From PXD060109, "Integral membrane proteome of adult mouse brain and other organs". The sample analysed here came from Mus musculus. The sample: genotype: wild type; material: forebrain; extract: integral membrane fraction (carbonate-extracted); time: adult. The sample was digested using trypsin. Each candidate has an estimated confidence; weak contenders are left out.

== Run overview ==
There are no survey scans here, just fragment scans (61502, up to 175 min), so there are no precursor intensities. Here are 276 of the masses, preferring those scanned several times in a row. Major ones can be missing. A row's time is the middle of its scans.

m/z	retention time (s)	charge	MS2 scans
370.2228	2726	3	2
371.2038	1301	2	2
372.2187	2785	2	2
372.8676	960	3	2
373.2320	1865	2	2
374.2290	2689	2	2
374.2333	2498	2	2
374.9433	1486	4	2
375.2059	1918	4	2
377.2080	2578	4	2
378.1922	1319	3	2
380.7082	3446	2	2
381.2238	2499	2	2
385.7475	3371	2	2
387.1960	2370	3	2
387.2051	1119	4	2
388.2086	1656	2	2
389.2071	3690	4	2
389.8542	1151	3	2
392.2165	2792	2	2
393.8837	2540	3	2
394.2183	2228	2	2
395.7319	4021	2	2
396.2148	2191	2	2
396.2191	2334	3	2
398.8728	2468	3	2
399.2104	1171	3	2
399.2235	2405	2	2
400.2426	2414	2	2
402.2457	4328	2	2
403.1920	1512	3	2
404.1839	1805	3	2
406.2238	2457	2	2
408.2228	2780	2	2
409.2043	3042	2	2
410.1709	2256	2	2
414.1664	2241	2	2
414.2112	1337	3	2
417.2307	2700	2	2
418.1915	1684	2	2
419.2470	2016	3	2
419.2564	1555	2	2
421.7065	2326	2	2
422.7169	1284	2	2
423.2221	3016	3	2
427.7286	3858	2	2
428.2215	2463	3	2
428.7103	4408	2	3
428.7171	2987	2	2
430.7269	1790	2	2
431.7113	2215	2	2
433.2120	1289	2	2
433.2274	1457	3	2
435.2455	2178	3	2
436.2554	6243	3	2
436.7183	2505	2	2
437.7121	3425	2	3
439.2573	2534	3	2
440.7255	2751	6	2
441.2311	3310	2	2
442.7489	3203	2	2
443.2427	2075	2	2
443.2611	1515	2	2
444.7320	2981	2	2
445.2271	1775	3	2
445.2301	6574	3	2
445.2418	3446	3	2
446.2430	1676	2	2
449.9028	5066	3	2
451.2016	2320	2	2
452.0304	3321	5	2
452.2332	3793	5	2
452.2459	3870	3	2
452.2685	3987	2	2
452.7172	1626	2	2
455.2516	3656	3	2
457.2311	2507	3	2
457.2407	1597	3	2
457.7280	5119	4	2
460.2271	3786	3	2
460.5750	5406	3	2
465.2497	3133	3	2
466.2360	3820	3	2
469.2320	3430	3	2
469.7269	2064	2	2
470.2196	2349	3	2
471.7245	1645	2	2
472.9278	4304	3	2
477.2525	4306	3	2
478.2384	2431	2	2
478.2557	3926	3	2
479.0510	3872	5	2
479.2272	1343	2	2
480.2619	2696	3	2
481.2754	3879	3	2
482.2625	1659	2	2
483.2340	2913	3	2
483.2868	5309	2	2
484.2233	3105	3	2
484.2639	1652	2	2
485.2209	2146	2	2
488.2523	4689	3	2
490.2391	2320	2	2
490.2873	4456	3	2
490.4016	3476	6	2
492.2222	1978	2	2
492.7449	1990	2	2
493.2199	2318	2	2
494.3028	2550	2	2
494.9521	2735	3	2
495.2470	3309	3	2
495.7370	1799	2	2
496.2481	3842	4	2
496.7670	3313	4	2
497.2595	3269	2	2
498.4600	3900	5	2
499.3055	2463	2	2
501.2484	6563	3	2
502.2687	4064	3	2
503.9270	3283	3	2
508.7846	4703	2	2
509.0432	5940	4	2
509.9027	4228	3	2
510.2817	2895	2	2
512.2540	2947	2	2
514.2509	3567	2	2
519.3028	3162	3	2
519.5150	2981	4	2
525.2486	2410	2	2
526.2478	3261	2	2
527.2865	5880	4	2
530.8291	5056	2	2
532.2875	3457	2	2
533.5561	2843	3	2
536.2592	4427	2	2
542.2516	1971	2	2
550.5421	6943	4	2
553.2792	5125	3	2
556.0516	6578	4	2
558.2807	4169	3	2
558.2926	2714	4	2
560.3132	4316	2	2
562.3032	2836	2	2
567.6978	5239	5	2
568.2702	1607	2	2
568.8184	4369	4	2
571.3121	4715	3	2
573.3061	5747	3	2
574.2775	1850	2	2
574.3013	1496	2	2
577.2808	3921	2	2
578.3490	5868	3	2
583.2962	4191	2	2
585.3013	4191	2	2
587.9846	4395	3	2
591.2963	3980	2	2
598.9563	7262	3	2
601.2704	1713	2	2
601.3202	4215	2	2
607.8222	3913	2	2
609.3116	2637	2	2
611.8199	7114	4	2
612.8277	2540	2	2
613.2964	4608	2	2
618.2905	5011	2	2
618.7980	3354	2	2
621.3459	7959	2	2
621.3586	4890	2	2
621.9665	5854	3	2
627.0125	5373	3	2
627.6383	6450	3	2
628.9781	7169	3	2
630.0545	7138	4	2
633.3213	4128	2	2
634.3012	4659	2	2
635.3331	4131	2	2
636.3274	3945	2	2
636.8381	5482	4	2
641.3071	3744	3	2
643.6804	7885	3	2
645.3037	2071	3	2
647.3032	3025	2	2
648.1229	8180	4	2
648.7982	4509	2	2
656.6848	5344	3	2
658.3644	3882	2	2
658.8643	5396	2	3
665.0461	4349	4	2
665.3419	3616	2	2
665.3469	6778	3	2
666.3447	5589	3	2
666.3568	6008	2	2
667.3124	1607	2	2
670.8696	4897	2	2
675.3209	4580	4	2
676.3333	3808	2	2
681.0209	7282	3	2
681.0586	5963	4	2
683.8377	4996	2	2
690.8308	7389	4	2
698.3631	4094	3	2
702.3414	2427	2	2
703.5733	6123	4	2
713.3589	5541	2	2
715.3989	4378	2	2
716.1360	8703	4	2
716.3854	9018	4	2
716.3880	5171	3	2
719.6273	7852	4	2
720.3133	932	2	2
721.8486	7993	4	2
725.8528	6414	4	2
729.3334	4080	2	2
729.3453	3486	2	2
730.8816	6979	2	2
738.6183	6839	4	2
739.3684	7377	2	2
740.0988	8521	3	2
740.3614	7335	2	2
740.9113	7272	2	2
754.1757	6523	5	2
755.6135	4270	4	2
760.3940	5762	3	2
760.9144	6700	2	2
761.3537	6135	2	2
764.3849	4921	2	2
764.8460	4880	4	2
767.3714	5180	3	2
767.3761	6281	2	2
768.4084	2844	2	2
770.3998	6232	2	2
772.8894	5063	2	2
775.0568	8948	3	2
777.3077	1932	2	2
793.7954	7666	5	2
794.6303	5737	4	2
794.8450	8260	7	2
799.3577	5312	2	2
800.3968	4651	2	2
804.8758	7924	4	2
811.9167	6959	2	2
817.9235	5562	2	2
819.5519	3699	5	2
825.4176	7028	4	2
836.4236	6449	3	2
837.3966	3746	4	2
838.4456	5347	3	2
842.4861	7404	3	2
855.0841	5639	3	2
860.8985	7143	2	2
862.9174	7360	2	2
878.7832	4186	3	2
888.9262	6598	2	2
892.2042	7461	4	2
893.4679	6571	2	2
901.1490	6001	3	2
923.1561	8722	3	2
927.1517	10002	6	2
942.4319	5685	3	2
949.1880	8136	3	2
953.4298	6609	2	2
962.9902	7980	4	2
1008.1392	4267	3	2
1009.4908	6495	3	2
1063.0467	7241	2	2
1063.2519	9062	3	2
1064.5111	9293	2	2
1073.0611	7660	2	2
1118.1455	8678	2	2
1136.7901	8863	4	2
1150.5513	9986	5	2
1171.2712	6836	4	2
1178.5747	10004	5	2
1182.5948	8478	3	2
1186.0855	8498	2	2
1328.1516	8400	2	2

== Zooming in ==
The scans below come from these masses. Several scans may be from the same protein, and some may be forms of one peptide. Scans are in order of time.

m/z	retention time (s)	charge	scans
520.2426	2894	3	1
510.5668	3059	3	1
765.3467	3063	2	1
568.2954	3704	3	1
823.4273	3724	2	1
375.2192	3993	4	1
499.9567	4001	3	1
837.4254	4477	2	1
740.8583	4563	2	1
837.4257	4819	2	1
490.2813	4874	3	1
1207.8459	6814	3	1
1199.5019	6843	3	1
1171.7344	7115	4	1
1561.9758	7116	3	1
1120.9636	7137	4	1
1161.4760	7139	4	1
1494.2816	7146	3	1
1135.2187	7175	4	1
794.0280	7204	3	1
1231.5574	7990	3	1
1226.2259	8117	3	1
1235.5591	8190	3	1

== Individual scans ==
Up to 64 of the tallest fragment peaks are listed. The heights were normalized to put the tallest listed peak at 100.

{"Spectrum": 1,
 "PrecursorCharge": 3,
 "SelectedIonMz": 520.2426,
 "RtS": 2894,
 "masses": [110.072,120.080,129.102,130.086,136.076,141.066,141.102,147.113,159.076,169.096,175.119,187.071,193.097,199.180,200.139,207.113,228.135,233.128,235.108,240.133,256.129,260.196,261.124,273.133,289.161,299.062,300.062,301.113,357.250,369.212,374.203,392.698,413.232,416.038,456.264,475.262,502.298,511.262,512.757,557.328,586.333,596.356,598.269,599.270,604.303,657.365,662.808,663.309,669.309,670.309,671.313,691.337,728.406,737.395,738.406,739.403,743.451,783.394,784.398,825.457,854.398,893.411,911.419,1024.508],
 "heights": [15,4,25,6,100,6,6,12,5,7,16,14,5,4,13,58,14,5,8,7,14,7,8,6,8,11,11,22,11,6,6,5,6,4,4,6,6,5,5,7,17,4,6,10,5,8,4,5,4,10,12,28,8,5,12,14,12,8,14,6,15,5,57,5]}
Call: AYGENIGYSEK[Carbamidomethyl]DR
Certainty: tentative
Other contenders: AYGENIGYSEKD[Carbamidomethyl]R, doubtful
Peaks accounted for under the best match:
| m/z | ion |
|---|---|
| 136.076 | imm Y |
| 159.076 | int GE-CO |
| 175.119 | y_1 |
| 187.071 | int GE |
| 200.139 | int NI-CO |
| 207.113 | a_2 |
| 228.135 | int NI |
| 235.108 | b_2 |
| 301.113 | int GEN |
| 475.262 | y_3 |
| 512.757 | y_8^2+ |
| 604.303 | y_4 |
| 662.808 | y_11^2+ |
| 663.309 | y_11^2+ isotope |
| 691.337 | y_5 |
| 854.398 | y_6 |
| 893.411 | y_7-H2O |
| 911.419 | y_7 |
| 1024.508 | y_8 |

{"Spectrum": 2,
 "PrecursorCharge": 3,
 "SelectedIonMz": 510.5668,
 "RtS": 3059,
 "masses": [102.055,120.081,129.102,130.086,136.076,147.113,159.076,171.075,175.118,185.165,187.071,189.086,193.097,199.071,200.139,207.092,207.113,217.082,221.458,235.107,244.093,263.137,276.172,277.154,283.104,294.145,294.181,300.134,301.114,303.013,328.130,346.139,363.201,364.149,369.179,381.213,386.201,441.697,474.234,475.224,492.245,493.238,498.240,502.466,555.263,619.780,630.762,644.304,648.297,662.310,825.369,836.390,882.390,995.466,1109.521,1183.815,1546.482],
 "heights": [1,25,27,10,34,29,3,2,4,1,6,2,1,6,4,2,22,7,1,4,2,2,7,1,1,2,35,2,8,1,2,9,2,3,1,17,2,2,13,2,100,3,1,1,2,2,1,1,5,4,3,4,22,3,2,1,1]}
Call: AYGENIGYS[Formyl]EKDR
Certainty: leaning
Peaks accounted for:
| m/z | ion |
|---|---|
| 102.055 | imm E |
| 136.076 | imm Y |
| 175.118 | y_1 |
| 207.113 | a_2 |
| 235.107 | b_2 |
| 283.104 | int GEN-H2O |
| 301.114 | int GEN |
| 441.697 | y_7^2+ |
| 498.240 | y_8^2+ |
| 555.263 | y_9^2+ |
| 619.780 | y_10^2+ |
| 644.304 | y_5-H2O |
| 648.297 | b_6 |
| 662.310 | y_5 |
| 825.369 | y_6 |
| 882.390 | y_7 |
| 995.466 | y_8 |
| 1109.521 | y_9 |

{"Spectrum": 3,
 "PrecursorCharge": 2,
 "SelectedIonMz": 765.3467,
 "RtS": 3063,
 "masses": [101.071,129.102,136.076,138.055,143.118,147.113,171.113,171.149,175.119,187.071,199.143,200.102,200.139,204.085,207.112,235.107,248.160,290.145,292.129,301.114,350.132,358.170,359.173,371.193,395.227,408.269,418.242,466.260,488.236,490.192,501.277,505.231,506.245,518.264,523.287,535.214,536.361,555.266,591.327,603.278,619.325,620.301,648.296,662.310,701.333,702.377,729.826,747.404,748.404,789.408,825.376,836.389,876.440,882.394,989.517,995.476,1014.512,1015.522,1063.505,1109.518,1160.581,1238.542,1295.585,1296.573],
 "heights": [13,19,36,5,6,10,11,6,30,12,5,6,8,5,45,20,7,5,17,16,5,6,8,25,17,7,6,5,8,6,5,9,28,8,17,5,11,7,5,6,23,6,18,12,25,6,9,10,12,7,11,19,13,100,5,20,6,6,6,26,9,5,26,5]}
Call: AYGENIGYS[Formyl]EKDR
Certainty: fairly confident
Peaks accounted for:
| m/z | ion |
|---|---|
| 136.076 | imm Y |
| 143.118 | int IG-CO |
| 171.113 | int IG |
| 175.119 | y_1 |
| 187.071 | int GE |
| 207.112 | a_2 |
| 235.107 | b_2 |
| 290.145 | y_2 |
| 292.129 | b_3 |
| 301.114 | int GEN |
| 350.132 | int YGE |
| 418.242 | y_3 |
| 535.214 | b_5 |
| 555.266 | y_9^2+ |
| 620.301 | a_6 |
| 648.296 | b_6 |
| 662.310 | y_5 |
| 729.826 | y_12^2+ |
| 825.376 | y_6 |
| 882.394 | y_7 |
| 995.476 | y_8 |
| 1109.518 | y_9 |
| 1295.585 | y_11 |

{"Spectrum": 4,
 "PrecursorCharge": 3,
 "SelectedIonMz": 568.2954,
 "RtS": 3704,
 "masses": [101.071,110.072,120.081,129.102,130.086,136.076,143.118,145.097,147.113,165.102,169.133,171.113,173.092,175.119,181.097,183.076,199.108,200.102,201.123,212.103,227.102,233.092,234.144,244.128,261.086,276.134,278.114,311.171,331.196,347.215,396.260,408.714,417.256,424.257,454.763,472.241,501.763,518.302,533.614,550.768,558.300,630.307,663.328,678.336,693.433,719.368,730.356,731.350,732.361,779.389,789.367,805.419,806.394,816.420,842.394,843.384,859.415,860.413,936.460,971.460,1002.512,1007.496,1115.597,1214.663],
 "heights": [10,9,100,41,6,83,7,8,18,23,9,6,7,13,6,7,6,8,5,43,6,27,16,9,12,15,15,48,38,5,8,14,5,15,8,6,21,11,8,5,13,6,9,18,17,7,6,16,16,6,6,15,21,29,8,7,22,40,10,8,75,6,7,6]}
Call: YNPNVLPVQC[Carbamidomethyl]TGK[Carbamidomethyl]R
Certainty: leaning
Peaks accounted for:
| m/z | ion |
|---|---|
| 101.071 | imm Q |
| 136.076 | imm Y |
| 175.119 | y_1 |
| 261.086 | b_2-NH3 |
| 278.114 | b_2 |
| 311.171 | int PNV |
| 417.256 | y_3 |
| 424.257 | int PNVL |
| 501.763 | y_8^2+ |
| 518.302 | y_4 |
| 558.300 | y_9^2+ |
| 678.336 | y_5 |
| 789.367 | y_6-NH3 |
| 806.394 | y_6 |
| 1002.512 | y_8 |
| 1115.597 | y_9 |
| 1214.663 | y_10 |

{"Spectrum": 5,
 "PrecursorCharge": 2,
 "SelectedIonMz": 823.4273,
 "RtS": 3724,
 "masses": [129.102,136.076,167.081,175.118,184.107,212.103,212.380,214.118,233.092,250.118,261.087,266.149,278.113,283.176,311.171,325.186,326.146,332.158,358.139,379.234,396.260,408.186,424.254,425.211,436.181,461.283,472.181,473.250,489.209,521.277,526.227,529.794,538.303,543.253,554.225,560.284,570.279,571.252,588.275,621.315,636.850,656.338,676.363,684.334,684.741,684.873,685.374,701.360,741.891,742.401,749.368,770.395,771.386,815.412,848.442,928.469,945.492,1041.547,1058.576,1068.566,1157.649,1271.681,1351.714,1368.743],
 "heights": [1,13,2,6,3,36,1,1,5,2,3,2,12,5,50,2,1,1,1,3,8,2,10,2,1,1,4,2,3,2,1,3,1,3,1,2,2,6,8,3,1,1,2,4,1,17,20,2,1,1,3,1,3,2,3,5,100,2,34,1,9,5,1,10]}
Call: YNPNVLPVQC[Carbamidomethyl]TGKR
Certainty: confident
Peaks accounted for:
| m/z | ion |
|---|---|
| 136.076 | imm Y |
| 175.118 | y_1 |
| 184.107 | int NP-CO |
| 212.103 | int NP |
| 214.118 | int NV |
| 250.118 | a_2 |
| 261.087 | b_2-NH3 |
| 278.113 | b_2 |
| 311.171 | int PNV |
| 325.186 | int PVQ |
| 326.146 | int NPN |
| 358.139 | b_3-NH3 |
| 424.254 | int PNVL |
| 425.211 | int NPNV |
| 461.283 | y_4 |
| 472.181 | b_4-NH3 |
| 473.250 | y_8^2+ |
| 489.209 | b_4 |
| 521.277 | y_9-NH3^2+ |
| 529.794 | y_9^2+ |
| 560.284 | a_5 |
| 571.252 | b_5-NH3 |
| 588.275 | b_5 |
| 621.315 | y_5 |
| 676.363 | y_12-NH3^2+ |
| 684.334 | b_6-NH3 |
| 684.873 | y_12^2+ |
| 685.374 | y_12^2+ isotope |
| 701.360 | b_6 |
| 741.891 | y_13^2+ |
| 749.368 | y_6 |
| 848.442 | y_7 |
| 928.469 | y_8-NH3 |
| 945.492 | y_8 |
| 1041.547 | y_9-NH3 |
| 1058.576 | y_9 |
| 1157.649 | y_10 |
| 1271.681 | y_11 |
| 1351.714 | y_12-NH3 |
| 1368.743 | y_12 |

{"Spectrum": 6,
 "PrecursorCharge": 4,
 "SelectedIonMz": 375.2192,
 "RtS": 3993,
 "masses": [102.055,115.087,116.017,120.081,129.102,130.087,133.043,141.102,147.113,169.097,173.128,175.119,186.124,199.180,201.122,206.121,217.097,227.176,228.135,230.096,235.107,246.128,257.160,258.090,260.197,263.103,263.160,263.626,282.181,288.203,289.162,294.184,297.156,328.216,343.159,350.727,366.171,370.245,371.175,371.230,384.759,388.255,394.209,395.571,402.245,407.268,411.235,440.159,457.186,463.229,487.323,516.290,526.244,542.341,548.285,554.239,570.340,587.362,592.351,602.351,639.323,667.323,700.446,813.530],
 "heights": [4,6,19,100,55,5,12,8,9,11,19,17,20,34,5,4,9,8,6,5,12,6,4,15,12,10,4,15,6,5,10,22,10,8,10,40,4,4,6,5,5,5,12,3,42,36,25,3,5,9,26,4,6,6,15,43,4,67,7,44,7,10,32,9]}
Call: EGKPC[Carbamidomethyl]IIIK[Carbamidomethyl]LNR
Certainty: fairly confident
Peaks accounted for:
| m/z | ion |
|---|---|
| 102.055 | a_1 |
| 133.043 | imm C(cam) |
| 175.119 | y_1 |
| 289.162 | y_2 |
| 294.184 | y_4^2+ |
| 297.156 | b_3-H2O |
| 350.727 | y_5^2+ |
| 371.175 | int PC[Carbamidomethyl]I |
| 394.209 | b_4-H2O |
| 402.245 | y_3 |
| 407.268 | y_6^2+ |
| 554.239 | b_5-H2O |
| 570.340 | y_4-NH3 |
| 587.362 | y_4 |
| 592.351 | y_9^2+ |
| 667.323 | b_6-H2O |
| 700.446 | y_5 |
| 813.530 | y_6 |

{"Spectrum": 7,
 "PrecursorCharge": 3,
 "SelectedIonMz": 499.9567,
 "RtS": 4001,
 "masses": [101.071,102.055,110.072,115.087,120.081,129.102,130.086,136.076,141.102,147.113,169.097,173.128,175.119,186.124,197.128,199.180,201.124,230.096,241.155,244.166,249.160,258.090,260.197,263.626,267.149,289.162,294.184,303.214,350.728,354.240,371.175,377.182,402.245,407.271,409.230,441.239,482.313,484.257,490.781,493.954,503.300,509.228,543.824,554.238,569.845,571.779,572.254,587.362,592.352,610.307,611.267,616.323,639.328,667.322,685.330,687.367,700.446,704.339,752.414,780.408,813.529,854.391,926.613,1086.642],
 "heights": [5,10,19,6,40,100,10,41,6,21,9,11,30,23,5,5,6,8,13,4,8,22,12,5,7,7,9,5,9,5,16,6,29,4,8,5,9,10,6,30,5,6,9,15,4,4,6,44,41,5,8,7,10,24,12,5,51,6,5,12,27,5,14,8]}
Same neutral mass as scan 6, at another charge and at about the same time. The peaks in common include scan 6's y_3, y_4, y_4^2+, y_5, y_5^2+, y_6, y_6^2+ and y_9^2+.
Call: EGKPC[Carbamidomethyl]IIIK[Carbamidomethyl]LNR
Certainty: fairly confident
Peaks accounted for:
| m/z | ion |
|---|---|
| 102.055 | a_1 |
| 175.119 | y_1 |
| 186.124 | int GK |
| 230.096 | int PC[Carbamidomethyl]-CO |
| 258.090 | int PC[Carbamidomethyl] |
| 289.162 | y_2 |
| 294.184 | y_4^2+ |
| 350.728 | y_5^2+ |
| 371.175 | int PC[Carbamidomethyl]I |
| 402.245 | y_3 |
| 407.271 | y_6^2+ |
| 484.257 | int PC[Carbamidomethyl]II |
| 493.954 | precursor-H2O^3+ |
| 543.824 | y_8^2+ |
| 554.238 | b_5-H2O |
| 572.254 | b_5 |
| 587.362 | y_4 |
| 592.352 | y_9^2+ |
| 667.322 | b_6-H2O |
| 685.330 | b_6 |
| 700.446 | y_5 |
| 780.408 | b_7-H2O |
| 813.529 | y_6 |
| 926.613 | y_7 |
| 1086.642 | y_8 |

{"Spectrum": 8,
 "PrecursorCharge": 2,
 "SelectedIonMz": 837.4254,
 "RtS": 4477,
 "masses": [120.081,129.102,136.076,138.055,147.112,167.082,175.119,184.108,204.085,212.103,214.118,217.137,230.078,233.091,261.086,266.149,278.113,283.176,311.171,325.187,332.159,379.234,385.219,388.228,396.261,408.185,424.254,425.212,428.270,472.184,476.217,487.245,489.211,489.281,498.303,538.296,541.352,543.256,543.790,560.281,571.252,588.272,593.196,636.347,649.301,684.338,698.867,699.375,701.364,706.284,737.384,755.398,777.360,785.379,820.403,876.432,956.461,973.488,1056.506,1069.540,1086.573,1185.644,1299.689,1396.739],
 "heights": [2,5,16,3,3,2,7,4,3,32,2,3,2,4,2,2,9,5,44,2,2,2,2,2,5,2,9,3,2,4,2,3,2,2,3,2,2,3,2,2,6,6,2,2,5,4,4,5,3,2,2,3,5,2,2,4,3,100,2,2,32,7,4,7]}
Relative to scan 5, the neutral mass is about 28.00 Da heavier. Recurring here: scan 5's b_2, b_4, b_5, b_6 and y_1. Moved by the same mass: that scan's y_4 to 489.281, y_5 to 649.301, y_6 to 777.360, y_7 to 876.432, y_8 to 973.488.
Call: YNPNVLPVQC[Carbamidomethyl]TGK[Formyl]R
Certainty: leaning
Other contenders: YNPNVLPVQC[Carbamidomethyl]T[Formyl]GKR, doubtful
Peaks accounted for under the best match:
| m/z | ion |
|---|---|
| 136.076 | imm Y |
| 175.119 | y_1 |
| 184.108 | int NP-CO |
| 212.103 | int NP |
| 214.118 | int NV |
| 261.086 | b_2-NH3 |
| 278.113 | b_2 |
| 311.171 | int PNV |
| 325.187 | int PVQ |
| 388.228 | y_3 |
| 424.254 | int PNVL |
| 425.212 | int NPNV |
| 472.184 | b_4-NH3 |
| 487.245 | y_8^2+ |
| 489.211 | b_4 |
| 489.281 | y_4 |
| 543.790 | y_9^2+ |
| 560.281 | a_5 |
| 571.252 | b_5-NH3 |
| 588.272 | b_5 |
| 649.301 | y_5 |
| 684.338 | b_6-NH3 |
| 698.867 | y_12^2+ |
| 701.364 | b_6 |
| 777.360 | y_6 |
| 876.432 | y_7 |
| 956.461 | y_8-NH3 |
| 973.488 | y_8 |
| 1069.540 | y_9-NH3 |
| 1086.573 | y_9 |
| 1185.644 | y_10 |
| 1299.689 | y_11 |
| 1396.739 | y_12 |

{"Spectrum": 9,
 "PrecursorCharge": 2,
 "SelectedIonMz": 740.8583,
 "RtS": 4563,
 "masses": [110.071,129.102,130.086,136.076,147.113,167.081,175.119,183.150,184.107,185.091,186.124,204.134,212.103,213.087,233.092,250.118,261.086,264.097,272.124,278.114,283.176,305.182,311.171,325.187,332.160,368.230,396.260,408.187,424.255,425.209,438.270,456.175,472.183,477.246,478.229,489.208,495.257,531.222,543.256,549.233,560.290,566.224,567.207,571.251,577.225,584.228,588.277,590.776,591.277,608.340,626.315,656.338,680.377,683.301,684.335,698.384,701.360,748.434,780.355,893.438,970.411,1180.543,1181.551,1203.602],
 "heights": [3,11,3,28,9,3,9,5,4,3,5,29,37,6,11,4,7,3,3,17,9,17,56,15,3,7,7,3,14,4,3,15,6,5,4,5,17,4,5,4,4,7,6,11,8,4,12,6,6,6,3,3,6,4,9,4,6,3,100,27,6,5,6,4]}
Relative to scan 5, this peptide measures about 165.14 Da lighter. Recurring here: that scan's b_2, b_4, b_5 and b_6. Shifted by that mass: that scan's y_5 to 456.175 (y_4 here), y_6 to 584.228 (y_5 here), y_7 to 683.301 (y_6 here), y_8 to 780.355 (y_7 here), y_9 to 893.438 (y_8 here).
Call: YNPNVLPVQC[Trioxidation]TGK
Certainty: fairly confident
Peaks accounted for:
| m/z | ion |
|---|---|
| 129.102 | y_1-H2O |
| 130.086 | y_1-NH3 |
| 136.076 | imm Y |
| 147.113 | y_1 |
| 184.107 | int NP-CO |
| 186.124 | y_2-H2O |
| 204.134 | y_2 |
| 212.103 | int NP |
| 250.118 | a_2 |
| 261.086 | b_2-NH3 |
| 278.114 | b_2 |
| 305.182 | y_3 |
| 311.171 | int PNV |
| 325.187 | int PVQ |
| 424.255 | int PNVL |
| 438.270 | int LPVQ |
| 456.175 | y_4 |
| 472.183 | b_4-NH3 |
| 489.208 | b_4 |
| 566.224 | y_5-H2O |
| 567.207 | y_5-NH3 |
| 571.251 | b_5-NH3 |
| 577.225 | int PVQC[Trioxidation]T |
| 584.228 | y_5 |
| 588.277 | b_5 |
| 683.301 | y_6 |
| 684.335 | b_6-NH3 |
| 701.360 | b_6 |
| 780.355 | y_7 |
| 893.438 | y_8 |
| 1203.602 | y_11 |

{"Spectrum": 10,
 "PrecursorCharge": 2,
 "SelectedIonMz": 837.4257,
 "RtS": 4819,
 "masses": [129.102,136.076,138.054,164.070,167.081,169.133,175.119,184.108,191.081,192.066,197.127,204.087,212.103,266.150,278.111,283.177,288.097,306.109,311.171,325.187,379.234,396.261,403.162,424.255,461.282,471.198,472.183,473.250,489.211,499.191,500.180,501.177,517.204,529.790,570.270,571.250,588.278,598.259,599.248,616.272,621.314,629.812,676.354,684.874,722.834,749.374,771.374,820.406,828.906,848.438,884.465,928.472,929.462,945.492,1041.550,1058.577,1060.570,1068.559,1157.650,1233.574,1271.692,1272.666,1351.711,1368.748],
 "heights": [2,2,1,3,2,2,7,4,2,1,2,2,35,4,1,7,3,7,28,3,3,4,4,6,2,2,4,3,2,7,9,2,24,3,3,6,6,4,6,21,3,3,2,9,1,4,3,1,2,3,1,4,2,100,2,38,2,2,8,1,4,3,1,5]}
Relative to scan 5, the neutral mass is about 28.00 Da heavier. Shared peaks include scan 5's y_8, y_8^2+, y_9, y_9^2+, y_10, y_11, y_12 and y_12^2+. Shifted by that mass: scan 5's b_2 to 306.109, b_4 to 517.204, b_5 to 616.272.
Call: [Formyl]-YNPNVLPVQC[Carbamidomethyl]TGKR
Certainty: leaning
Peaks accounted for:
| m/z | ion |
|---|---|
| 136.076 | imm Y |
| 164.070 | a_1 |
| 169.133 | int PV-CO |
| 175.119 | y_1 |
| 184.108 | int NP-CO |
| 192.066 | b_1 |
| 197.127 | int PV |
| 212.103 | int NP |
| 278.111 | a_2 |
| 288.097 | b_2-H2O |
| 306.109 | b_2 |
| 311.171 | int PNV |
| 325.187 | int PVQ |
| 403.162 | b_3 |
| 424.255 | int PNVL |
| 461.282 | y_4 |
| 473.250 | y_8^2+ |
| 489.211 | a_4 |
| 499.191 | b_4-H2O |
| 500.180 | b_4-NH3 |
| 517.204 | b_4 |
| 529.790 | y_9^2+ |
| 588.278 | a_5 |
| 598.259 | b_5-H2O |
| 599.248 | b_5-NH3 |
| 616.272 | b_5 |
| 621.314 | y_5 |
| 676.354 | y_12-NH3^2+ |
| 684.874 | y_12^2+ |
| 749.374 | y_6 |
| 828.906 | precursor-NH3^2+ |
| 848.438 | y_7 |
| 928.472 | y_8-NH3 |
| 945.492 | y_8 |
| 1041.550 | y_9-NH3 |
| 1058.577 | y_9 |
| 1157.650 | y_10 |
| 1271.692 | y_11 |
| 1351.711 | y_12-NH3 |
| 1368.748 | y_12 |

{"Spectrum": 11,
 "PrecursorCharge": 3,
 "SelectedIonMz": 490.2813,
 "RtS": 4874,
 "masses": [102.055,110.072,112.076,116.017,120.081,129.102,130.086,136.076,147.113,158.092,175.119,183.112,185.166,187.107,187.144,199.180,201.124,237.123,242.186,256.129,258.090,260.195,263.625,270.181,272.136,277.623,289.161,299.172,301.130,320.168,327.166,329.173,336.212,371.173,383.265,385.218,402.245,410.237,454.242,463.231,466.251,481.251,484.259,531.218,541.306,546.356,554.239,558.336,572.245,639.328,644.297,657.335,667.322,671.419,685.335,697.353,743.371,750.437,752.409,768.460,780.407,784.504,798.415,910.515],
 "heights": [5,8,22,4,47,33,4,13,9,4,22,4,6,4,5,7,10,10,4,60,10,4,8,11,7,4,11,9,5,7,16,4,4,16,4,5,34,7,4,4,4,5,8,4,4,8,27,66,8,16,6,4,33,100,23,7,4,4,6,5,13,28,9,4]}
Relative to scan 6, the neutral mass is about 29.03 Da lighter. The peaks in common include that scan's y_1, y_2 and y_3. Moved by the same mass, divided by the ion's charge: that scan's y_4 to 558.336, y_5 to 671.419, y_5^2+ to 336.212, y_6 to 784.504.
Call: EGKPC[Carbamidomethyl]IIIK[Formyl]LNR
Certainty: fairly confident
Peaks accounted for:
| m/z | ion |
|---|---|
| 102.055 | a_1 |
| 158.092 | y_1-NH3 |
| 175.119 | y_1 |
| 242.186 | int IK[Formyl]-CO |
| 258.090 | int PC[Carbamidomethyl] |
| 270.181 | int IK[Formyl] |
| 272.136 | y_2-NH3 |
| 277.623 | b_5-H2O^2+ |
| 289.161 | y_2 |
| 336.212 | y_5^2+ |
| 371.173 | int PC[Carbamidomethyl]I |
| 383.265 | int IIK[Formyl] |
| 385.218 | y_3-NH3 |
| 402.245 | y_3 |
| 484.259 | int PC[Carbamidomethyl]II |
| 541.306 | y_4-NH3 |
| 554.239 | b_5-H2O |
| 558.336 | y_4 |
| 572.245 | b_5 |
| 657.335 | a_6 |
| 667.322 | b_6-H2O |
| 671.419 | y_5 |
| 685.335 | b_6 |
| 780.407 | b_7-H2O |
| 784.504 | y_6 |
| 798.415 | b_7 |

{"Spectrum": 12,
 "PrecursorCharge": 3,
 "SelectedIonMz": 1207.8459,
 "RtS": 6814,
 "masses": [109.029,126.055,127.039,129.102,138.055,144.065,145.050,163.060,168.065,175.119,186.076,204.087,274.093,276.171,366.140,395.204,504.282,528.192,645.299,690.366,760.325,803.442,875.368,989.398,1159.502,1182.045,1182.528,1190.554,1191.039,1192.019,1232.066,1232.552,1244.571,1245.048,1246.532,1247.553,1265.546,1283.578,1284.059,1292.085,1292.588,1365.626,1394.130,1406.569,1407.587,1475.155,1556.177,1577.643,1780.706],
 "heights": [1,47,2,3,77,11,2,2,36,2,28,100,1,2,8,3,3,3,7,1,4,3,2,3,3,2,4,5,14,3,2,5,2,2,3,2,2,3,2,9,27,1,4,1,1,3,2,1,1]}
Call: no reliable match

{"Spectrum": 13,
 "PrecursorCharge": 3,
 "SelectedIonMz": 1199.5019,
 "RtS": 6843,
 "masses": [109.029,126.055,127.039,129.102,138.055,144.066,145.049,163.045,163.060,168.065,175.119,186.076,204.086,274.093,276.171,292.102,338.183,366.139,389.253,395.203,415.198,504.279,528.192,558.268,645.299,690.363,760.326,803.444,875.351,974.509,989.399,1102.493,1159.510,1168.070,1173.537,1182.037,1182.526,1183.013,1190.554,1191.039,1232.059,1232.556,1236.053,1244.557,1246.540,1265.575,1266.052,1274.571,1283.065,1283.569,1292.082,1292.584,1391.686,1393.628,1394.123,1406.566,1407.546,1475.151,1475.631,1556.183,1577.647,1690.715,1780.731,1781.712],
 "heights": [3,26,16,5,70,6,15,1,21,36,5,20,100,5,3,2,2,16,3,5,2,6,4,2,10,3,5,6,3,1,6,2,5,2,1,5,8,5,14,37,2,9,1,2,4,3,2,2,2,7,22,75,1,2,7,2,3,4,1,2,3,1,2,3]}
Call: FKLDWLGNC[Carbamidomethyl]SGLNDDSYGYR carrying about 1216 Da of N-glycan of unsettled composition
Certainty: fairly confident
Peaks accounted for:
| m/z | ion |
|---|---|
| 138.055 | HexNAc fragment |
| 144.066 | HexNAc fragment |
| 168.065 | HexNAc-2H2O |
| 175.119 | y_1 |
| 186.076 | HexNAc-H2O |
| 204.086 | HexNAc |
| 276.171 | b_2 |
| 338.183 | y_2 |
| 366.139 | HexHexNAc |
| 389.253 | b_3 |
| 395.203 | y_3 |
| 415.198 | int LDW |
| 504.279 | b_4 |
| 528.192 | Hex2HexNAc |
| 558.268 | y_4 |
| 645.299 | y_5 |
| 690.363 | b_5 |
| 760.326 | y_6 |
| 803.444 | b_6 |
| 875.351 | y_7 |
| 974.509 | b_8 |
| 989.399 | y_8 |
| 1102.493 | y_9 |
| 1159.510 | y_10 |
| 1190.554 | Y0^2+ |
| 1246.540 | y_11 |
| 1292.082 | Y1^2+ |
| 1391.686 | b_12 |
| 1393.628 | Y2^2+ |
| 1406.566 | y_12 |
| 1577.647 | y_14 |
| 1690.715 | y_15 |

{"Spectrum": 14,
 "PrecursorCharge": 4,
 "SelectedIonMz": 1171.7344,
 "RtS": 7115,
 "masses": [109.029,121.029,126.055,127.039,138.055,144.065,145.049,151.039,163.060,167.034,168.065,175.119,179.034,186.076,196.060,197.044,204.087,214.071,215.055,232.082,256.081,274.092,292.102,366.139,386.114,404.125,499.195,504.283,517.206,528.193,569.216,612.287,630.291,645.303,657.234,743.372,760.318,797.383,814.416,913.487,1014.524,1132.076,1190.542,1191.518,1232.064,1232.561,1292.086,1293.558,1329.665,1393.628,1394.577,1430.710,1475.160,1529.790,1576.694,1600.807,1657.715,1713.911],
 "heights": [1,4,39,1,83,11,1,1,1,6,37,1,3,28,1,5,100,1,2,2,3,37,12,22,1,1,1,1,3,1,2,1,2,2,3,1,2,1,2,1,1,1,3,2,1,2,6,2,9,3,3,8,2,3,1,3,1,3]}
Call: FKLDWLGNC[Carbamidomethyl]SGLNDDSYGYR plus an N-glycan near 2304 Da; its composition is open
Certainty: fairly confident
Peaks accounted for:
| m/z | ion |
|---|---|
| 138.055 | HexNAc fragment |
| 144.065 | HexNAc fragment |
| 168.065 | HexNAc-2H2O |
| 175.119 | y_1 |
| 186.076 | HexNAc-H2O |
| 204.087 | HexNAc |
| 274.092 | NeuAc-H2O |
| 292.102 | NeuAc |
| 366.139 | HexHexNAc |
| 504.283 | b_4 |
| 528.193 | Hex2HexNAc |
| 645.303 | y_5 |
| 657.234 | HexHexNAcNeuAc |
| 760.318 | y_6 |
| 1190.542 | Y0^2+ |
| 1292.086 | Y1^2+ |
| 1393.628 | Y2^2+ |

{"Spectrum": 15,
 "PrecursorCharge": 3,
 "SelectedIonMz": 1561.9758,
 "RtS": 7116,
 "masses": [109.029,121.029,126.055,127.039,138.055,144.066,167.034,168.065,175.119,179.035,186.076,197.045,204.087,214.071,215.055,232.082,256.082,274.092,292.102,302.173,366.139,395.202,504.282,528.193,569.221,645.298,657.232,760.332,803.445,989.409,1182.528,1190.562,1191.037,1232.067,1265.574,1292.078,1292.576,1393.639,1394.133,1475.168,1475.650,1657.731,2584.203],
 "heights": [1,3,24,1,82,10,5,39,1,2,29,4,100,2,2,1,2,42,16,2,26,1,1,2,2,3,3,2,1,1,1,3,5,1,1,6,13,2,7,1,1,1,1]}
Call: no reliable match

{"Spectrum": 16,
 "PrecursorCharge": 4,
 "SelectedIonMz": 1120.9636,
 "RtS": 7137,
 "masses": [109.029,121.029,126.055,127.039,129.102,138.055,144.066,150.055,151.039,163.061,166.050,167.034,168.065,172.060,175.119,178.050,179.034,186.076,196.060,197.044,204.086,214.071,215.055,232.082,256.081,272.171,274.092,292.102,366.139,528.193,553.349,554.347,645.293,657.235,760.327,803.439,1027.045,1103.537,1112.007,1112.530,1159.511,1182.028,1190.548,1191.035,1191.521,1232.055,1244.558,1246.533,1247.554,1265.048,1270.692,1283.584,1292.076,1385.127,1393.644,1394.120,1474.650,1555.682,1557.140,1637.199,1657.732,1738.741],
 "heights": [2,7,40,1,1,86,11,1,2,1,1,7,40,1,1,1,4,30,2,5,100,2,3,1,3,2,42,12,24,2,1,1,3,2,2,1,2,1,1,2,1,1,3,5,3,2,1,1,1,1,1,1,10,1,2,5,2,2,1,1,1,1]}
Call: FKLDWLGNC[Carbamidomethyl]SGLNDDSYGYR, glycosylated (about 2101 Da of glycan, composition uncertain)
Certainty: fairly confident
Peaks accounted for:
| m/z | ion |
|---|---|
| 138.055 | HexNAc fragment |
| 144.066 | HexNAc fragment |
| 168.065 | HexNAc-2H2O |
| 175.119 | y_1 |
| 186.076 | HexNAc-H2O |
| 204.086 | HexNAc |
| 274.092 | NeuAc-H2O |
| 292.102 | NeuAc |
| 366.139 | HexHexNAc |
| 528.193 | Hex2HexNAc |
| 645.293 | y_5 |
| 657.235 | HexHexNAcNeuAc |
| 760.327 | y_6 |
| 803.439 | b_6 |
| 1159.511 | y_10 |
| 1190.548 | Y0^2+ |
| 1246.533 | y_11 |
| 1292.076 | Y1^2+ |
| 1474.650 | Y3^2+ |
| 1555.682 | Y4^2+ |

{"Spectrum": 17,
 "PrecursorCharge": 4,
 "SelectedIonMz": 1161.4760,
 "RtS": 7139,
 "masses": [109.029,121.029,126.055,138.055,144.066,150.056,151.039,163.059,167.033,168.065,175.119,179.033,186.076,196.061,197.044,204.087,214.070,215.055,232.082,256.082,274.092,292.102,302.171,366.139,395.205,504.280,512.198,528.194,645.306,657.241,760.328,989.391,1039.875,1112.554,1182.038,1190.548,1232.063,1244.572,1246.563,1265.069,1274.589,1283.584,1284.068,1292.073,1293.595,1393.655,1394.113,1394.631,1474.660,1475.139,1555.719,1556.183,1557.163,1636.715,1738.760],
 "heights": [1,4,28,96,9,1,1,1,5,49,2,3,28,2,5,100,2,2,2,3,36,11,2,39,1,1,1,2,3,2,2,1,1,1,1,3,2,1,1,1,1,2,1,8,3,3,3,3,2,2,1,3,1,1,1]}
Call: FKLDWLGN[Glycan:HexNAc5Hex5Fuc1NeuAc1]C[Carbamidomethyl]SGLNDDSYGYR
Certainty: fairly confident
Peaks accounted for:
| m/z | ion |
|---|---|
| 138.055 | HexNAc fragment |
| 144.066 | HexNAc fragment |
| 168.065 | HexNAc-2H2O |
| 175.119 | y_1 |
| 186.076 | HexNAc-H2O |
| 204.087 | HexNAc |
| 274.092 | NeuAc-H2O |
| 292.102 | NeuAc |
| 366.139 | HexHexNAc |
| 395.205 | y_3 |
| 504.280 | b_4 |
| 512.198 | HexHexNAcFuc |
| 528.194 | Hex2HexNAc |
| 645.306 | y_5 |
| 657.241 | HexHexNAcNeuAc |
| 760.328 | y_6 |
| 989.391 | y_8 |
| 1190.548 | Y0^2+ |
| 1292.073 | Y1^2+ |
| 1474.660 | Y3^2+ |
| 1636.715 | Y5^2+ |

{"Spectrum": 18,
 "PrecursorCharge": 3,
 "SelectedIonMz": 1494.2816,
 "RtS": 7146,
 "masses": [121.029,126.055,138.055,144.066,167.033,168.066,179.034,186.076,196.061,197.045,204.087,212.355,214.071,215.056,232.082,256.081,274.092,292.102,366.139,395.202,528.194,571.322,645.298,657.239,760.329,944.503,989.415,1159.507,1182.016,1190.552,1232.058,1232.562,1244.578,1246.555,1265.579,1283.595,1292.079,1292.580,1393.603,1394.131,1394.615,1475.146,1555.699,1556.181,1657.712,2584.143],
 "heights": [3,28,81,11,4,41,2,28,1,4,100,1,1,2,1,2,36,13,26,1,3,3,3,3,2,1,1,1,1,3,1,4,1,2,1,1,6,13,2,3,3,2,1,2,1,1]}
Call: FKLDWLGNC[Carbamidomethyl]SGLNDDSYGYR with an N-glycan of about 2101 Da, composition not settled
Certainty: fairly confident
Peaks accounted for:
| m/z | ion |
|---|---|
| 138.055 | HexNAc fragment |
| 144.066 | HexNAc fragment |
| 168.066 | HexNAc-2H2O |
| 186.076 | HexNAc-H2O |
| 204.087 | HexNAc |
| 274.092 | NeuAc-H2O |
| 292.102 | NeuAc |
| 366.139 | HexHexNAc |
| 395.202 | y_3 |
| 528.194 | Hex2HexNAc |
| 645.298 | y_5 |
| 657.239 | HexHexNAcNeuAc |
| 760.329 | y_6 |
| 989.415 | y_8 |
| 1159.507 | y_10 |
| 1190.552 | Y0^2+ |
| 1246.555 | y_11 |
| 1292.079 | Y1^2+ |
| 1292.580 | Y1^2+ isotope |
| 1393.603 | Y2^2+ |
| 1555.699 | Y4^2+ |

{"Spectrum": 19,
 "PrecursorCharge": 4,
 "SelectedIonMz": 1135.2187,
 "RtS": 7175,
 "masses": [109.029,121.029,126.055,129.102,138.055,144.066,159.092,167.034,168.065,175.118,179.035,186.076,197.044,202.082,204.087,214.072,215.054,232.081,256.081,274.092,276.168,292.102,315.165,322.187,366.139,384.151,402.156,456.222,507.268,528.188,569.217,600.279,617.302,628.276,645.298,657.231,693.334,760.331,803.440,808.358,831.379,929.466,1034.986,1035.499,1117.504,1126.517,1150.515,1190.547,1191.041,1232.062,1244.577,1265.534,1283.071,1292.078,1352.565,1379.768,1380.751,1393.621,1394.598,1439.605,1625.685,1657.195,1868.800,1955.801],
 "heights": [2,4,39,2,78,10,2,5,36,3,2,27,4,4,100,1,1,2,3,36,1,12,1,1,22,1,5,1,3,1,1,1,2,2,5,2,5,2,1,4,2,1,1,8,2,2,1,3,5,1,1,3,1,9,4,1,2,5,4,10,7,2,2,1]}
Call: FKLDWLGN[Glycan:HexNAc6Hex4NeuAc1]C[Carbamidomethyl]SGLNDDSYGYR
Certainty: fairly confident
Peaks accounted for:
| m/z | ion |
|---|---|
| 138.055 | HexNAc fragment |
| 144.066 | HexNAc fragment |
| 159.092 | imm W |
| 168.065 | HexNAc-2H2O |
| 175.118 | y_1 |
| 186.076 | HexNAc-H2O |
| 204.087 | HexNAc |
| 274.092 | NeuAc-H2O |
| 276.168 | b_2 |
| 292.102 | NeuAc |
| 366.139 | HexHexNAc |
| 384.151 | int YGY |
| 528.188 | Hex2HexNAc |
| 628.276 | y_5-NH3 |
| 645.298 | y_5 |
| 657.231 | HexHexNAcNeuAc |
| 760.331 | y_6 |
| 803.440 | b_6 |
| 1117.504 | b_9-NH3 |
| 1190.547 | Y0^2+ |
| 1191.041 | Y0^2+ isotope |
| 1292.078 | Y1^2+ |
| 1393.621 | Y2^2+ |

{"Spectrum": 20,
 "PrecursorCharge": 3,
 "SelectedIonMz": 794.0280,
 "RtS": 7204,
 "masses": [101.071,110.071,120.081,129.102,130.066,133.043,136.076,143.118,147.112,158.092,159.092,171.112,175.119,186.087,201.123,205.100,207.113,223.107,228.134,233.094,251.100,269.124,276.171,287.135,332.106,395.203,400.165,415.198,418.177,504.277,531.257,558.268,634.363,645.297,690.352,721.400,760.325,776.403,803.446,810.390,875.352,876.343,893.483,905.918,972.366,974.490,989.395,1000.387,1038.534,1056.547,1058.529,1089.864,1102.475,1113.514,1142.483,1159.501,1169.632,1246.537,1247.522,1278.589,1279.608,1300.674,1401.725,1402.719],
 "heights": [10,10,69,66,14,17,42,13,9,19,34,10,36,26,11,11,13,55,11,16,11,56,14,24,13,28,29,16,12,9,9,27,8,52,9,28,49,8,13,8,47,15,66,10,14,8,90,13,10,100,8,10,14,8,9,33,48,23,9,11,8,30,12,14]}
Call: FKLDWLGNC[Carbamidomethyl]SGLNDDSYGYR
Certainty: confident
Peaks accounted for:
| m/z | ion |
|---|---|
| 120.081 | imm F |
| 133.043 | imm C(cam) |
| 136.076 | imm Y |
| 143.118 | int LG-CO |
| 158.092 | y_1-NH3 |
| 159.092 | imm W |
| 171.112 | int LG |
| 175.119 | y_1 |
| 223.107 | int SY-CO |
| 228.134 | int LN |
| 251.100 | int SY |
| 276.171 | b_2 |
| 395.203 | y_3 |
| 415.198 | int LDW |
| 418.177 | int C[Carbamidomethyl]SGL |
| 504.277 | b_4 |
| 558.268 | y_4 |
| 645.297 | y_5 |
| 690.352 | b_5 |
| 760.325 | y_6 |
| 803.446 | b_6 |
| 875.352 | y_7 |
| 972.366 | y_8-NH3 |
| 989.395 | y_8 |
| 1102.475 | y_9 |
| 1142.483 | y_10-NH3 |
| 1159.501 | y_10 |
| 1246.537 | y_11 |
| 1278.589 | b_11 |

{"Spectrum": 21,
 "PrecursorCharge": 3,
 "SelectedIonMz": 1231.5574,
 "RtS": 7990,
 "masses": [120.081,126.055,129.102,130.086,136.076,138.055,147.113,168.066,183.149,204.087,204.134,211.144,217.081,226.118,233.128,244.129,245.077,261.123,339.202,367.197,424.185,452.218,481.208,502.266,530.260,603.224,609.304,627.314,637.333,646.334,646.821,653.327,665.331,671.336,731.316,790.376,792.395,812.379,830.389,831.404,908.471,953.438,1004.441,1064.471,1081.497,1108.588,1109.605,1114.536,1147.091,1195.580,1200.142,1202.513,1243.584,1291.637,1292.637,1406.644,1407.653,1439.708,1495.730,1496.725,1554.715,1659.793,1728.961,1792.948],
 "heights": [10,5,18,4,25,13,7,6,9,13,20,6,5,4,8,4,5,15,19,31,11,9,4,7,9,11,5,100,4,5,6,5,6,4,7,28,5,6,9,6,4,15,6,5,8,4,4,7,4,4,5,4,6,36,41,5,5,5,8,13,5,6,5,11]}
Call: DEDKDKVGNIEYFGM[Oxidation]GGYYGFPLQYYPYYGK
Certainty: confident
Peaks accounted for:
| m/z | ion |
|---|---|
| 120.081 | imm F |
| 129.102 | y_1-H2O |
| 130.086 | y_1-NH3 |
| 136.076 | imm Y |
| 147.113 | y_1 |
| 183.149 | int PL-CO |
| 204.134 | y_2 |
| 211.144 | int PL |
| 217.081 | a_2 |
| 233.128 | int YP-CO |
| 244.129 | int DK |
| 245.077 | b_2 |
| 261.123 | int YP |
| 339.202 | int PLQ |
| 367.197 | y_3 |
| 424.185 | int YYP |
| 481.208 | int PYYG |
| 502.266 | int PLQY |
| 530.260 | y_4 |
| 603.224 | b_5 |
| 627.314 | y_5 |
| 665.331 | int PLQYY |
| 731.316 | b_6 |
| 790.376 | y_6 |
| 812.379 | b_7-H2O |
| 830.389 | b_7 |
| 953.438 | y_7 |
| 1064.471 | y_8-NH3 |
| 1081.497 | y_8 |
| 1114.536 | b_10 |
| 1243.584 | b_11 |
| 1291.637 | y_10 |
| 1292.637 | y_10 isotope |
| 1406.644 | b_12 |
| 1407.653 | b_12 isotope |
| 1495.730 | y_12 |
| 1496.725 | y_12 isotope |

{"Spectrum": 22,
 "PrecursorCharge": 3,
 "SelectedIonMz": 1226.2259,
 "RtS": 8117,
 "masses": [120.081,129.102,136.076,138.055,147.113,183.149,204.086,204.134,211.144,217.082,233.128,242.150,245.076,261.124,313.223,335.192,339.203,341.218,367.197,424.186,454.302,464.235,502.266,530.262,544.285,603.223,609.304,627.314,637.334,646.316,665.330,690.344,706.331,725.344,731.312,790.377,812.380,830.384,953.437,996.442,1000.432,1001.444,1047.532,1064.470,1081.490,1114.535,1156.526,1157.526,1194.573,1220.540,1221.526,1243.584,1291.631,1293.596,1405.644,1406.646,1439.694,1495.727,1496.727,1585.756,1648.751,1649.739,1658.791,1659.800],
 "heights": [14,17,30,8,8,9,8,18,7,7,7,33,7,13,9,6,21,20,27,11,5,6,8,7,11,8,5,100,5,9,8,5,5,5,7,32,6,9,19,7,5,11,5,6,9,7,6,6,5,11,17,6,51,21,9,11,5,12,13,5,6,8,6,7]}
Compared with scan 21, the neutral mass is about 15.99 Da lighter. Recurring here: scan 21's y_3, y_4, y_5, y_6, y_7, y_8, y_10 and y_12.
Call: DEDKDKVGNIEYFGMGGYYGFPLQYYPYYGK
Certainty: confident
Peaks accounted for:
| m/z | ion |
|---|---|
| 120.081 | imm F |
| 129.102 | y_1-H2O |
| 136.076 | imm Y |
| 147.113 | y_1 |
| 183.149 | int PL-CO |
| 204.134 | y_2 |
| 211.144 | int PL |
| 217.082 | a_2 |
| 233.128 | int YP-CO |
| 245.076 | b_2 |
| 261.124 | int YP |
| 339.203 | int PLQ |
| 367.197 | y_3 |
| 424.186 | int YYP |
| 502.266 | int PLQY |
| 530.262 | y_4 |
| 603.223 | b_5 |
| 627.314 | y_5 |
| 646.316 | y_10^2+ |
| 665.330 | int PLQYY |
| 731.312 | b_6 |
| 790.377 | y_6 |
| 812.380 | b_7-H2O |
| 830.384 | b_7 |
| 953.437 | y_7 |
| 1001.444 | b_9 |
| 1064.470 | y_8-NH3 |
| 1081.490 | y_8 |
| 1114.535 | b_10 |
| 1194.573 | y_9 |
| 1220.540 | precursor-NH3^3+ |
| 1243.584 | b_11 |
| 1291.631 | y_10 |
| 1406.646 | b_12 |
| 1495.727 | y_12 |
| 1496.727 | y_12 isotope |
| 1658.791 | y_13 |
| 1659.800 | y_13 isotope |
Probable second peptide in the scan: GALVLGYEGWLAGYQM[Oxidation]NFETSK (2+, m/z 1225.59): b_3 242.150, y_3 335.192, b_4 341.218, b_5 454.302, y_4 464.235, y_6 725.344, y_8 1000.432

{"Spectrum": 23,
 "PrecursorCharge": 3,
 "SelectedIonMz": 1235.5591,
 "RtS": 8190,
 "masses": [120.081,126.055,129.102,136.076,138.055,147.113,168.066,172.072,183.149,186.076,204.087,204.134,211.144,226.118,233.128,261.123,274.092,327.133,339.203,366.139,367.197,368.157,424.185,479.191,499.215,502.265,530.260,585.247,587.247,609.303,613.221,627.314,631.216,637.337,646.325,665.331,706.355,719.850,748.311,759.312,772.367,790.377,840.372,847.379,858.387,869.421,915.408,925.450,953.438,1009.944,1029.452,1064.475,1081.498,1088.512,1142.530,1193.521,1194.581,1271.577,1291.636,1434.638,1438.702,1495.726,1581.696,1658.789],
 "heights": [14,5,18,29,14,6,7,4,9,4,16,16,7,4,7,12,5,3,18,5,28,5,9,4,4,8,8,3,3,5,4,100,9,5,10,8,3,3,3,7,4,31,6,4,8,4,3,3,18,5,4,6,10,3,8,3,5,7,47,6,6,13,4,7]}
Relative to scan 22, the neutral mass is about 28.00 Da heavier. The peaks in common include scan 22's y_6, y_7, y_8, y_9, y_10, y_10^2+, y_12 and y_13. Shifted by that mass: that scan's b_5 to 631.216, b_6 to 759.312, b_7 to 858.387, b_9 to 1029.452, b_10 to 1142.530.
Call: DEDK[Formyl]DKVGNIEYFGMGGYYGFPLQYYPYYGK
Certainty: leaning
Other contenders: DEDKDK[Formyl]VGNIEYFGMGGYYGFPLQYYPYYGK, doubtful; [Formyl]-DEDKDKVGNIEYFGMGGYYGFPLQYYPYYGK, doubtful
Peaks accounted for under the best match:
| m/z | ion |
|---|---|
| 120.081 | imm F |
| 129.102 | y_1-H2O |
| 136.076 | imm Y |
| 147.113 | y_1 |
| 172.072 | int GN |
| 183.149 | int PL-CO |
| 204.134 | y_2 |
| 211.144 | int PL |
| 233.128 | int YP-CO |
| 261.123 | int YP |
| 327.133 | int YY |
| 339.203 | int PLQ |
| 367.197 | y_3 |
| 424.185 | int YYP |
| 502.265 | int PLQY |
| 530.260 | y_4 |
| 587.247 | int YYPY |
| 627.314 | y_5 |
| 631.216 | b_5 |
| 646.325 | y_10^2+ |
| 665.331 | int PLQYY |
| 719.850 | y_11^2+ |
| 759.312 | b_6 |
| 790.377 | y_6 |
| 840.372 | b_7-H2O |
| 858.387 | b_7 |
| 915.408 | b_8 |
| 953.438 | y_7 |
| 1029.452 | b_9 |
| 1064.475 | y_8-NH3 |
| 1081.498 | y_8 |
| 1142.530 | b_10 |
| 1194.581 | y_9 |
| 1271.577 | b_11 |
| 1291.636 | y_10 |
| 1434.638 | b_12 |
| 1438.702 | y_11 |
| 1495.726 | y_12 |
| 1581.696 | b_13 |
| 1658.789 | y_13 |

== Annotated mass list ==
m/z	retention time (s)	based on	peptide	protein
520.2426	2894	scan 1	AYGENIGYSEK[Carbamidomethyl]DR (only a guess)	Atp1b1, if the peptide is right
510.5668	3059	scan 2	AYGENIGYS[Formyl]EKDR (uncertain)	Atp1b1, if the peptide is right
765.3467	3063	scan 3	AYGENIGYS[Formyl]EKDR	Atp1b1
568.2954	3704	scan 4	YNPNVLPVQC[Carbamidomethyl]TGK[Carbamidomethyl]R (uncertain)	Atp1b1, if the peptide is right
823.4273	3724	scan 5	YNPNVLPVQC[Carbamidomethyl]TGKR	Atp1b1
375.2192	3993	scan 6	EGKPC[Carbamidomethyl]IIIK[Carbamidomethyl]LNR	Atp1b1
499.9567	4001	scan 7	EGKPC[Carbamidomethyl]IIIK[Carbamidomethyl]LNR	Atp1b1
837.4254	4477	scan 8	YNPNVLPVQC[Carbamidomethyl]TGK[Formyl]R (site uncertain)	Atp1b1
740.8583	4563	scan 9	YNPNVLPVQC[Trioxidation]TGK	Atp1b1
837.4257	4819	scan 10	[Formyl]-YNPNVLPVQC[Carbamidomethyl]TGKR (uncertain)	Atp1b1, if the peptide is right
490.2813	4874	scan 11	EGKPC[Carbamidomethyl]IIIK[Formyl]LNR	Atp1b1
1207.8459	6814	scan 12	unknown	-
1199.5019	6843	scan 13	FKLDWLGNC[Carbamidomethyl]SGLNDDSYGYR carrying about 1216 Da of N-glycan of unsettled composition	Atp1b1
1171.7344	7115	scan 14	FKLDWLGNC[Carbamidomethyl]SGLNDDSYGYR with an N-glycan of about 2304 Da, composition not settled	Atp1b1
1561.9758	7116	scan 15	unknown	-
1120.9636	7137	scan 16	FKLDWLGNC[Carbamidomethyl]SGLNDDSYGYR with an N-glycan of about 2101 Da, composition not settled	Atp1b1
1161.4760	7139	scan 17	FKLDWLGN[Glycan:HexNAc5Hex5Fuc1NeuAc1]C[Carbamidomethyl]SGLNDDSYGYR	Atp1b1
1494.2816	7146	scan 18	FKLDWLGNC[Carbamidomethyl]SGLNDDSYGYR, glycosylated (about 2101 Da of glycan, composition uncertain)	Atp1b1
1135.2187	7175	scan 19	FKLDWLGN[Glycan:HexNAc6Hex4NeuAc1]C[Carbamidomethyl]SGLNDDSYGYR	Atp1b1
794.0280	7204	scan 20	FKLDWLGNC[Carbamidomethyl]SGLNDDSYGYR	Atp1b1
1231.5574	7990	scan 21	DEDKDKVGNIEYFGM[Oxidation]GGYYGFPLQYYPYYGK	Atp1b1
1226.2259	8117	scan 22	DEDKDKVGNIEYFGMGGYYGFPLQYYPYYGK	Atp1b1
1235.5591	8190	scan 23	DEDK[Formyl]DKVGNIEYFGMGGYYGFPLQYYPYYGK (site uncertain)	Atp1b1

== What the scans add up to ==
- Scans 3, 5, 6, 7, 8, 9, 11, 13, 14, 16, 17, 18, 19, 20, 21, 22 and 23: 6 peptides of Sodium/potassium-transporting ATPase subunit beta-1 (Atp1b1, P14094). These scans cover residues 151-182, 205-249 and 279-291 of its 304 residues. Scans 1, 2, 4 and 10 may belong here too.